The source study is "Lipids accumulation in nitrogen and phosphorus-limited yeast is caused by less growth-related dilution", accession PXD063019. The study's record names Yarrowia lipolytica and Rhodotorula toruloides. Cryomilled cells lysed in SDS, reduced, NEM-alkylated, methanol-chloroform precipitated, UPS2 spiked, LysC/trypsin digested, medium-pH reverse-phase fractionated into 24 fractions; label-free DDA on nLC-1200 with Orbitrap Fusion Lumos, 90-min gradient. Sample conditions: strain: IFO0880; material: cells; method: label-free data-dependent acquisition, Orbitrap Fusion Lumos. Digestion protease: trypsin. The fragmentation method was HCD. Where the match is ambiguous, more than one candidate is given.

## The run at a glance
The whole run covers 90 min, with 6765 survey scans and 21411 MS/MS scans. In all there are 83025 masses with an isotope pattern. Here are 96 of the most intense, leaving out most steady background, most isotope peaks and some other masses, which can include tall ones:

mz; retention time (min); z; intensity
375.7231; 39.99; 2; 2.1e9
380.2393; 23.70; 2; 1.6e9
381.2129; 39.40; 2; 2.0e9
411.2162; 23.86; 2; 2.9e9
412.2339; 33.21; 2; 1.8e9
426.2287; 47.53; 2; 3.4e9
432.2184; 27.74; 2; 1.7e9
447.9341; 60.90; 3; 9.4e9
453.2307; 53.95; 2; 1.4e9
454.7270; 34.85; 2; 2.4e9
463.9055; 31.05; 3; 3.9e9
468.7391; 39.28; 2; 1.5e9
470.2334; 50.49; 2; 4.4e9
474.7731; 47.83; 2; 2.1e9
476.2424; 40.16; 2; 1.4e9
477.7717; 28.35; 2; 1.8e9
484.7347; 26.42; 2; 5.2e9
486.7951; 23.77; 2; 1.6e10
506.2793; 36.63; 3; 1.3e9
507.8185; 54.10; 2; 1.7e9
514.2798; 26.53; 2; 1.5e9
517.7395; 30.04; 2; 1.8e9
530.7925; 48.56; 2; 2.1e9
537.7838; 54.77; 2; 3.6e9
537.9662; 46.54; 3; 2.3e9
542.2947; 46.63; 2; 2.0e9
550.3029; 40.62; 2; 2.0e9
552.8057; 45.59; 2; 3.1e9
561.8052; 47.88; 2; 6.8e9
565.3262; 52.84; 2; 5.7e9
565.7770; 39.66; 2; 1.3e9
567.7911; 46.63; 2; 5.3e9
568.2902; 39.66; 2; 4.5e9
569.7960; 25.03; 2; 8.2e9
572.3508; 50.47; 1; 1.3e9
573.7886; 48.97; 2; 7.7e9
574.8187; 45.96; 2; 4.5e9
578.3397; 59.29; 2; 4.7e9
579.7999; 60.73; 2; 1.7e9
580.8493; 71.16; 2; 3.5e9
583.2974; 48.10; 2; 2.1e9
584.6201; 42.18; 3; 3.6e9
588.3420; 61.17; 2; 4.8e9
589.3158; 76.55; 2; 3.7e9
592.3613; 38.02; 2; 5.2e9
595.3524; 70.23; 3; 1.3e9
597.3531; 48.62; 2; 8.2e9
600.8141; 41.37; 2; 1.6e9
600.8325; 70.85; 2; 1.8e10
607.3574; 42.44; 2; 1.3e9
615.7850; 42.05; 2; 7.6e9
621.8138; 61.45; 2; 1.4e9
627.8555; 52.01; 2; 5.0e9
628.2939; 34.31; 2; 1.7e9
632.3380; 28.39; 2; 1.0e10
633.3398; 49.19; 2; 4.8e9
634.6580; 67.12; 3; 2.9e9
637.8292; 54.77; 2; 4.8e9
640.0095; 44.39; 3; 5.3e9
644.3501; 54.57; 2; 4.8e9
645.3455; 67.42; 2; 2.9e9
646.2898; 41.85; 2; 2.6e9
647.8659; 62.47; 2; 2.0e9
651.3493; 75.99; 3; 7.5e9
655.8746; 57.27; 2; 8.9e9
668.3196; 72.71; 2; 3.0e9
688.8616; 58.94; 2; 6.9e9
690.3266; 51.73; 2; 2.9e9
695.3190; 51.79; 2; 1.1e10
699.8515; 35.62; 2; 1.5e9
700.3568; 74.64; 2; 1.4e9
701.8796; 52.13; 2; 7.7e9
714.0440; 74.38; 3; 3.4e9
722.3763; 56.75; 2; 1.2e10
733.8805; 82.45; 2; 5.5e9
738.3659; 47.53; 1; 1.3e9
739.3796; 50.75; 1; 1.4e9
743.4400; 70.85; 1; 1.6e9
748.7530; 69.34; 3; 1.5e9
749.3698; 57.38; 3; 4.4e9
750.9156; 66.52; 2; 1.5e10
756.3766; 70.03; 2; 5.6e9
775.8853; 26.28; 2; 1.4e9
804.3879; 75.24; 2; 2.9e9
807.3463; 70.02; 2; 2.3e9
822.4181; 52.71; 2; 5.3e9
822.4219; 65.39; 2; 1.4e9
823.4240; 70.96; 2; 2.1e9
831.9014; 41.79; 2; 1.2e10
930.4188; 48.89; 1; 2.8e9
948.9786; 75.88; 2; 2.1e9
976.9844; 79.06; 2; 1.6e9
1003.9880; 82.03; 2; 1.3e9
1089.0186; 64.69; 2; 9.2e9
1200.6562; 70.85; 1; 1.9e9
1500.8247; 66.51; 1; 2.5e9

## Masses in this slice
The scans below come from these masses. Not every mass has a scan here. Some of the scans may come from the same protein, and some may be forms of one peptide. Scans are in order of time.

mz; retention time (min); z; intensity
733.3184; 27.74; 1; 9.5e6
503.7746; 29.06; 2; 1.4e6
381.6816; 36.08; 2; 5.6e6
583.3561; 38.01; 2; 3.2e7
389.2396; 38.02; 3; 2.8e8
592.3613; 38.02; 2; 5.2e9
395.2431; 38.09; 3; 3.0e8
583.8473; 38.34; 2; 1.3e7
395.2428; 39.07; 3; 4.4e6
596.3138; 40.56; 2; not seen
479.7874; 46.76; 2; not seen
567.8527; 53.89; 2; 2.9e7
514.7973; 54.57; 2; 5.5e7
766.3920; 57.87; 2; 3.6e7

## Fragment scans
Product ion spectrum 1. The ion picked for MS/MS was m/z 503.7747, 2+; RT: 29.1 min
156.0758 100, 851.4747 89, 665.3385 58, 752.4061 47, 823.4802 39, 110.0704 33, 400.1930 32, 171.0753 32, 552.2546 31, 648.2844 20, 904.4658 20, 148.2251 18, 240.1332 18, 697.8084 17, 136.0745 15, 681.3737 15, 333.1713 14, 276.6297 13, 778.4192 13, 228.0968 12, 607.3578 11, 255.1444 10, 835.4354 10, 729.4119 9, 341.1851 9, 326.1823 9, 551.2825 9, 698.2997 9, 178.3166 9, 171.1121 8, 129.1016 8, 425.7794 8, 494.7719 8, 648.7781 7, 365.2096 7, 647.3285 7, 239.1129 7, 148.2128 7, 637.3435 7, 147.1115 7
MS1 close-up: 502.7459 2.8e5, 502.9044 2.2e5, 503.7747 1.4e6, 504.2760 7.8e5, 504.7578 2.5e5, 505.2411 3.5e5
Ranked matches:
- RQDPLAAVH | strong, 95%
Annotated peaks: 110.0704 [imm(H)]; 156.0758 [y1+]; 171.1121 [int. AV]; 255.1444 [y2+]; 326.1823 [y3+]; 341.1851 [b6++]; 400.1930 [b3+]; 494.7719 [precursor-H2O++]; 607.3578 [y6+]; 681.3737 [b6+]; 752.4061 [b7+]; 823.4802 [a8+]; 851.4747 [b8+]

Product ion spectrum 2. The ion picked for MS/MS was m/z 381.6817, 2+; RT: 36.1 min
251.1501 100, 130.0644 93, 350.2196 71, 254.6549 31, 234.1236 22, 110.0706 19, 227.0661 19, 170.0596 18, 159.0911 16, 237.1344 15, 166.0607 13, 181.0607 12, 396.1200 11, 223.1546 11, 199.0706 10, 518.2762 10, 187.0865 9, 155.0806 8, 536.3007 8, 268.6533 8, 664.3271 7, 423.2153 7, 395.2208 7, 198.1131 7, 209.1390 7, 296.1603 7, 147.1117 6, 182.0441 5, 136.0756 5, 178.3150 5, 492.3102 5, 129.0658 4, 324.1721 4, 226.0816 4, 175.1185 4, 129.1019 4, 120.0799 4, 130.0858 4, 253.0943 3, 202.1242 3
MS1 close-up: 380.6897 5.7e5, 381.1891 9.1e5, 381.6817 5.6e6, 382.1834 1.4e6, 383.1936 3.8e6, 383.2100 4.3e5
Ranked matches: unknown

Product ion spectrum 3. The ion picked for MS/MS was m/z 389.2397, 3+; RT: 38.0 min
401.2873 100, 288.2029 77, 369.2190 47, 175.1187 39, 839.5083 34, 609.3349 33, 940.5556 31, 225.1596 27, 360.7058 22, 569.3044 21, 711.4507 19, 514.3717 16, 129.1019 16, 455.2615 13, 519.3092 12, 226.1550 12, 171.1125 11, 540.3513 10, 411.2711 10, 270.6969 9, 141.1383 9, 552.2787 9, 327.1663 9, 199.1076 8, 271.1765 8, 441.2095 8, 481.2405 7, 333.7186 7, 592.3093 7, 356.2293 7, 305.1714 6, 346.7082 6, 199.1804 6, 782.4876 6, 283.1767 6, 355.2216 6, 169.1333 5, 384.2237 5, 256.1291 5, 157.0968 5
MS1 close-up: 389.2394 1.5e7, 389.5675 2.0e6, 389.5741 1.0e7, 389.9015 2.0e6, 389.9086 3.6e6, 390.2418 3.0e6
Ranked matches:
- KPTGANT[-18.0106]LLLR | strong, 90%
Annotated peaks: 171.1125 [int. PT-CO]; 175.1187 [y1+]; 199.1076 [int. PT]; 226.1550 [b2+]; 256.1291 [int. PTG]; 271.1765 [y2-NH3+]; 288.2029 [y2+]; 327.1663 [int. PTGA]; 356.2293 [y6++]; 384.2237 [b4+]; 401.2873 [y3+]; 441.2095 [int. PTGAN]; 455.2615 [b5+]; 514.3717 [y4+]; 519.3092 [y10++]; 552.2787 [b6-NH3+]; 569.3044 [b6+]; 711.4507 [y6+]; 782.4876 [y7+]; 839.5083 [y8+]; 940.5556 [y9+]

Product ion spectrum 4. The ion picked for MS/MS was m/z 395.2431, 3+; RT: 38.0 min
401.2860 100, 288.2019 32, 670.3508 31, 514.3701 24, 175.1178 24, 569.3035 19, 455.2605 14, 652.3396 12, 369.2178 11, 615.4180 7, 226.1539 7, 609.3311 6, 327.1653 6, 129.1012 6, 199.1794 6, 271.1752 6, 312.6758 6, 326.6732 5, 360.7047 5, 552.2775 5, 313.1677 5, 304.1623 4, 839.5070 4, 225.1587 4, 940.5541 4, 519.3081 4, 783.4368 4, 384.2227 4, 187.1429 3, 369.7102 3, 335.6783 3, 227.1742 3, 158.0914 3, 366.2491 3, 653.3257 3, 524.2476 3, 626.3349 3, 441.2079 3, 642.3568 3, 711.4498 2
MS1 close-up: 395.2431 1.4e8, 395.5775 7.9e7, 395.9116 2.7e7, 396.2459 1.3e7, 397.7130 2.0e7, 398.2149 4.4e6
Relative to scan 3, the neutral mass is about 18.01 Da heavier. Recurring here: scan 3's b2+, b4+, b5+, b6+, y1+, y2+, y3+ and y4+.
Ranked matches:
- KPTGANTLLLR | very strong, 99%
Annotated peaks: 158.0914 [y1-NH3+]; 175.1178 [y1+]; 199.1794 [int. LL-CO]; 226.1539 [b2+]; 227.1742 [int. LL]; 271.1752 [y2-NH3+]; 288.2019 [y2+]; 326.6732 [b7-H2O++]; 327.1653 [b7-NH3++]; 335.6783 [b7++]; 384.2227 [b4+]; 401.2860 [y3+]; 441.2079 [int. PTGAN]; 455.2605 [b5+]; 514.3701 [y4+]; 519.3081 [y10-H2O++]; 552.2775 [b6-NH3+]; 569.3035 [b6+]; 615.4180 [y5+]; 642.3568 [a7+]; 652.3396 [b7-H2O+]; 653.3257 [b7-NH3+]; 670.3508 [b7+]; 711.4498 [y6-H2O+]; 783.4368 [b8+]; 839.5070 [y8-H2O+]; 940.5541 [y9-H2O+]

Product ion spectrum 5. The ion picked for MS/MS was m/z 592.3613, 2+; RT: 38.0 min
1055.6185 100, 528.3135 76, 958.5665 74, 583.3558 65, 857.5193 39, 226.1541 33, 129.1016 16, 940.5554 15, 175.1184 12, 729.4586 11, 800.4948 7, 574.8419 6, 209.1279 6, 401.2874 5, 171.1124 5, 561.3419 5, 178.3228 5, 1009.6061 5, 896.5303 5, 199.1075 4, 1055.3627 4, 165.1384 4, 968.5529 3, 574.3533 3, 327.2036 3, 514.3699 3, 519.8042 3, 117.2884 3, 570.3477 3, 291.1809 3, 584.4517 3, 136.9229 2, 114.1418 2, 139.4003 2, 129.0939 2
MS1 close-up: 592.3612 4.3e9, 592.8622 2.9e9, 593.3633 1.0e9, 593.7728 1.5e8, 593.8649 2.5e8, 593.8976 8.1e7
The same neutral mass as scan 4, in a different charge state and at about the same time. The peaks in common include that scan's b2+, y1+, y3+ and y4+.
Ranked matches:
- KPTGANTLLLR | very strong, 99%
Annotated peaks: 171.1124 [int. PT-CO]; 175.1184 [y1+]; 199.1075 [int. PT]; 209.1279 [b2-NH3+]; 226.1541 [b2+]; 327.2036 [b3+]; 401.2874 [y3+]; 514.3699 [y4+]; 519.8042 [y10-NH3++]; 528.3135 [y10++]; 583.3558 [precursor-H2O++]; 729.4586 [y6+]; 800.4948 [y7+]; 857.5193 [y8+]; 896.5303 [b9+]; 940.5554 [y9-H2O+]; 958.5665 [y9+]; 1009.6061 [b10+]; 1055.6185 [y10+]

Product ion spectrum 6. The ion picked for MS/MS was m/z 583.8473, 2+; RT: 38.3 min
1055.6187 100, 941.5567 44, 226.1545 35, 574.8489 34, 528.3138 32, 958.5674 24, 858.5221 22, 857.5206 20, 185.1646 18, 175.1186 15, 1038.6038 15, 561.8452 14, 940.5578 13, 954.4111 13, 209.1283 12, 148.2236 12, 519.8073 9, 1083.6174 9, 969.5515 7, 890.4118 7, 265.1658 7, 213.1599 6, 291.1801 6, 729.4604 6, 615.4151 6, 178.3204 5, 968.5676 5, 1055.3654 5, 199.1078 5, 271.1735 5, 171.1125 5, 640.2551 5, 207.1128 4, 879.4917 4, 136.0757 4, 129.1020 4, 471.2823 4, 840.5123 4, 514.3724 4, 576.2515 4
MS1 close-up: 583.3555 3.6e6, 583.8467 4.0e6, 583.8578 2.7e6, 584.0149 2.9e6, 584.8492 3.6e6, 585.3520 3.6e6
Ranked matches: no confident match

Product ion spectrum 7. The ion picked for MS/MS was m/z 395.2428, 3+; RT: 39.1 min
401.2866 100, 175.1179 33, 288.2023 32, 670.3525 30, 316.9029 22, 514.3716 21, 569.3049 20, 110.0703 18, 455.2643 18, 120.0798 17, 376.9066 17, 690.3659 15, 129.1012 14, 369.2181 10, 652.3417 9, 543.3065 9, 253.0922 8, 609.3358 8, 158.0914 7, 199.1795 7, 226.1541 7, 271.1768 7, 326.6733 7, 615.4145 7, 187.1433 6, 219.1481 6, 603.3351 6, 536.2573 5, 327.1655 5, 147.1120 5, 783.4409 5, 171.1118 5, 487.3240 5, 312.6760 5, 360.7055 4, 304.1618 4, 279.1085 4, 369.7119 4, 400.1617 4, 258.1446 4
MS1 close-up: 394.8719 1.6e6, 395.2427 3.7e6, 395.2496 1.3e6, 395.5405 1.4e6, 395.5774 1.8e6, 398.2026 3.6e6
The same precursor as scan 4. Shared peaks include scan 4's b6+, b7+, b8+, y1+, y2+, y3+, y4+ and y5+.
Ranked matches:
- KPTGANTLLLR | very strong, 99%
Annotated peaks: 158.0914 [y1-NH3+]; 175.1179 [y1+]; 226.1541 [b2+]; 271.1768 [y2-NH3+]; 288.2023 [y2+]; 326.6733 [b7-H2O++]; 327.1655 [b7-NH3++]; 401.2866 [y3+]; 455.2643 [b5+]; 514.3716 [y4+]; 569.3049 [b6+]; 615.4145 [y5+]; 652.3417 [b7-H2O+]; 670.3525 [b7+]; 783.4409 [b8+]

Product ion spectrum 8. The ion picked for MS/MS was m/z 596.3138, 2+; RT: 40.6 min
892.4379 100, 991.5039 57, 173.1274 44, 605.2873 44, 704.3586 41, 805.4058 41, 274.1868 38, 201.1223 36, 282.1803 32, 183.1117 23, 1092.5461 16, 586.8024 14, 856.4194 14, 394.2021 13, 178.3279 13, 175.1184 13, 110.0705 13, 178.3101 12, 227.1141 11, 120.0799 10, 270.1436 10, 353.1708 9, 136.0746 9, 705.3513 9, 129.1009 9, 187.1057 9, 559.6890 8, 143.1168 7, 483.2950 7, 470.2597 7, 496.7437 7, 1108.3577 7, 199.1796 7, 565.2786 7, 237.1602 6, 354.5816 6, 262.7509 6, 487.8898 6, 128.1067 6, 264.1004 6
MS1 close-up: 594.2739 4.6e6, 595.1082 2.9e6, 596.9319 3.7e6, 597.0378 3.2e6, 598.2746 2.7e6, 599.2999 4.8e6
Ranked matches:
- VTVSTVTDDVR | very strong, 99%
Annotated peaks: 173.1274 [a2+]; 175.1184 [y1+]; 183.1117 [b2-H2O+]; 187.1057 [int. VS]; 201.1223 [b2+]; 274.1868 [y2+]; 282.1803 [b3-H2O+]; 394.2021 [y7-H2O++]; 470.2597 [b5-H2O+]; 605.2873 [y5+]; 704.3586 [y6+]; 805.4058 [y7+]; 892.4379 [y8+]; 991.5039 [y9+]; 1092.5461 [y10+]

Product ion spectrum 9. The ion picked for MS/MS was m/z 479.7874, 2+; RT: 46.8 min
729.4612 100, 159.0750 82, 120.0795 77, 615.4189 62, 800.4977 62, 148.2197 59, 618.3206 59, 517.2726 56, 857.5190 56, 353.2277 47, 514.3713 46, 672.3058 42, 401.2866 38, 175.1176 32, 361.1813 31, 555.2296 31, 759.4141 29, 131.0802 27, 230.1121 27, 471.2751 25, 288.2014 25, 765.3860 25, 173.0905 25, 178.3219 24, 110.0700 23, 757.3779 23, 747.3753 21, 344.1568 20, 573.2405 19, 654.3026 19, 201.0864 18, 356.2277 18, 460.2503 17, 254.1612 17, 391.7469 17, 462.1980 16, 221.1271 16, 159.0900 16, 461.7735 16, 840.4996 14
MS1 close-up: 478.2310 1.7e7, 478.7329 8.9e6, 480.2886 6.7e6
Against scan 7, this peptide measures about 225.15 Da lighter. Shared peaks include that scan's y1+, y2+, y3+, y4+ and y5+. Moved by the same mass: scan 7's b5+ to 230.1121 (b3+ here), b6+ to 344.1568 (b4+ here).
Ranked matches:
- TGANTLLLR | very strong, 99%
Annotated peaks: 131.0802 [a2+]; 159.0750 [b2+]; 175.1176 [y1+]; 230.1121 [b3+]; 288.2014 [y2+]; 344.1568 [b4+]; 356.2277 [y6-H2O++]; 391.7469 [y7-H2O++]; 401.2866 [y3+]; 471.2751 [precursor-NH3++]; 514.3713 [y4+]; 615.4189 [y5+]; 729.4612 [y6+]; 800.4977 [y7+]; 840.4996 [y8-NH3+]; 857.5190 [y8+]

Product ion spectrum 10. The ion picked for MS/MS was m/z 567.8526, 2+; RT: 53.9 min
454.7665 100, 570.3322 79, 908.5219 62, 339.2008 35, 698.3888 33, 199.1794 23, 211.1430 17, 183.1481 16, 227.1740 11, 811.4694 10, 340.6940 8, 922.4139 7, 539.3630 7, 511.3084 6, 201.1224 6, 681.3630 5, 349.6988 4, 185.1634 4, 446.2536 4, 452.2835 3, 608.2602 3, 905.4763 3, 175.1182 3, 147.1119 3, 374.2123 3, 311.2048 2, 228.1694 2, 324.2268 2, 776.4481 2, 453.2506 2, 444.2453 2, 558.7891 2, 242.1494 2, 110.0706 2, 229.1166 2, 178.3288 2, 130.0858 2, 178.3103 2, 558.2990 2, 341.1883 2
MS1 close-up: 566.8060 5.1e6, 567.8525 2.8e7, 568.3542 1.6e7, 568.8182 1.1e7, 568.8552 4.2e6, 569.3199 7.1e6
Ranked matches:
- ILPLQPVAQR | very strong, 99%
Annotated peaks: 175.1182 [y1+]; 183.1481 [int. LP-CO]; 199.1794 [a2+]; 211.1430 [int. LP]; 227.1740 [b2+]; 242.1494 [int. LQ]; 324.2268 [b3+]; 339.2008 [int. PLQ]; 341.1883 [y6-NH3++]; 349.6988 [y6++]; 374.2123 [y3+]; 446.2536 [y8-NH3++]; 452.2835 [int. LPLQ]; 454.7665 [y8++]; 511.3084 [y9++]; 570.3322 [y5+]; 681.3630 [y6-NH3+]; 698.3888 [y6+]; 811.4694 [y7+]; 908.5219 [y8+]

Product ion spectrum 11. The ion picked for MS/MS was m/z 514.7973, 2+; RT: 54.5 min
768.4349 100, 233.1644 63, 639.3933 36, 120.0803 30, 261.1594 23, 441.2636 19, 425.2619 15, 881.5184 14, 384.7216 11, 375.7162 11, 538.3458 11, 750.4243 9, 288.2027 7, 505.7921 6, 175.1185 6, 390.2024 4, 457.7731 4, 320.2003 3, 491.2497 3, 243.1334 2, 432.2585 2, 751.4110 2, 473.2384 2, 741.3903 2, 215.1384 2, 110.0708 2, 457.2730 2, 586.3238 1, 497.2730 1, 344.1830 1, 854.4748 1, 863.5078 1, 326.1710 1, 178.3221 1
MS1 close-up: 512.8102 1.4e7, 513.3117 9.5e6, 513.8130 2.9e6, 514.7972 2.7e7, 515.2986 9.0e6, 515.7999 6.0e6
Ranked matches:
- FLETLHLR | very strong, 99%
Annotated peaks: 110.0708 [imm(H)]; 120.0803 [imm(F)]; 175.1185 [y1+]; 215.1384 [int. TL]; 233.1644 [a2+]; 243.1334 [int. LE]; 261.1594 [b2+]; 288.2027 [y2+]; 320.2003 [y5++]; 326.1710 [int. LET-H2O]; 344.1830 [int. LET]; 375.7162 [y6-H2O++]; 384.7216 [y6++]; 390.2024 [b3+]; 425.2619 [y3+]; 432.2585 [y7-H2O++]; 441.2636 [y7++]; 473.2384 [b4-H2O+]; 491.2497 [b4+]; 505.7921 [precursor-H2O++]; 538.3458 [y4+]; 586.3238 [b5-H2O+]; 639.3933 [y5+]; 741.3903 [b6+]; 750.4243 [y6-H2O+]; 751.4110 [y6-NH3+]; 768.4349 [y6+]; 854.4748 [b7+]; 863.5078 [y7-H2O+]; 881.5184 [y7+]

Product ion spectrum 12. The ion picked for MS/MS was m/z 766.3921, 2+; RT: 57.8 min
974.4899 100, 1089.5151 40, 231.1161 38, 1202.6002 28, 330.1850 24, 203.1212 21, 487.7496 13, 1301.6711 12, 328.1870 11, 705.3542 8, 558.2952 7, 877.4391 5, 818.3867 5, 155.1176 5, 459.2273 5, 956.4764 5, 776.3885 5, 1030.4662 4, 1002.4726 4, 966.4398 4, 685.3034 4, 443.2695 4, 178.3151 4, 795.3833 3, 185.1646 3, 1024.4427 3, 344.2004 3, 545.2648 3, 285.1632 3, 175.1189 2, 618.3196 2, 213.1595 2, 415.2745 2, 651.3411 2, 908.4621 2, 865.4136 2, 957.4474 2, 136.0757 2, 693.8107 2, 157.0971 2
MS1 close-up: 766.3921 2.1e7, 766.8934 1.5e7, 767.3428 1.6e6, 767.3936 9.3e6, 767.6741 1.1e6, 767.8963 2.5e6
Ranked matches:
- VMVLDPTASSNLER | very strong, 99%
Annotated peaks: 175.1189 [y1+]; 185.1646 [int. VL-CO]; 203.1212 [a2+]; 213.1595 [int. VL]; 231.1161 [b2+]; 328.1870 [int. VLD]; 330.1850 [b3+]; 344.2004 [int. MVL]; 415.2745 [a4+]; 443.2695 [b4+]; 459.2273 [int. MVLD]; 487.7496 [y9++]; 545.2648 [y10++]; 558.2952 [b5+]; 618.3196 [y5+]; 651.3411 [y12++]; 705.3542 [y6+]; 776.3885 [y7+]; 877.4391 [y8+]; 956.4764 [y9-H2O+]; 974.4899 [y9+]; 1089.5151 [y10+]; 1202.6002 [y11+]; 1301.6711 [y12+]

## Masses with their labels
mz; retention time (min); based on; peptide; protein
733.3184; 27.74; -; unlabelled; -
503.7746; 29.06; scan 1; RQDPLAAVH; Proteophosphoglycan ppg4 (A0A0K3C695)
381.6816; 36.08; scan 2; unlabelled; -
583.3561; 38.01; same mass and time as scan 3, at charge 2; KPTGANT[-18.0106]LLLR; 60S ribosomal protein l18 (A0A511KJW4)
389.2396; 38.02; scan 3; KPTGANT[-18.0106]LLLR; 60S ribosomal protein l18 (A0A511KJW4)
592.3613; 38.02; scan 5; KPTGANTLLLR; 60S ribosomal protein l18 (A0A511KJW4)
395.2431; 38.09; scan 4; KPTGANTLLLR; 60S ribosomal protein l18 (A0A511KJW4)
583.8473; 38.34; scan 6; unlabelled; -
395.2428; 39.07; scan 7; KPTGANTLLLR; 60S ribosomal protein l18 (A0A511KJW4)
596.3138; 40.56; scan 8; VTVSTVTDDVR; 60S ribosomal protein l18 (A0A511KJW4)
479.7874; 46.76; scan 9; TGANTLLLR; 60S ribosomal protein l18 (A0A511KJW4)
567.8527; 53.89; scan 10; ILPLQPVAQR; Proteophosphoglycan ppg4 (A0A0K3C695)
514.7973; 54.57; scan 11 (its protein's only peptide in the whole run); FLETLHLR; UDP-glucose:glycoprotein glucosyltransferase (A0A2T0AJC7) (rests on one peptide)
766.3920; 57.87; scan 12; VMVLDPTASSNLER; Proteophosphoglycan ppg4 (A0A0K3C695)

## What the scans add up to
- Scans 1, 10 and 12: 3 peptides of Proteophosphoglycan ppg4 (FGENESH: predicted gene_1.33, A0A0K3C695). These scans cover residues 306-315, 377-385 and 685-698 of its 1183 residues.
- Scans 3, 4, 5, 7, 8 and 9: 3 peptides of 60S ribosomal protein l18 (Rt10032_c12g4689, A0A511KJW4). These scans cover residues 105-115 and 154-164 of its 208 residues.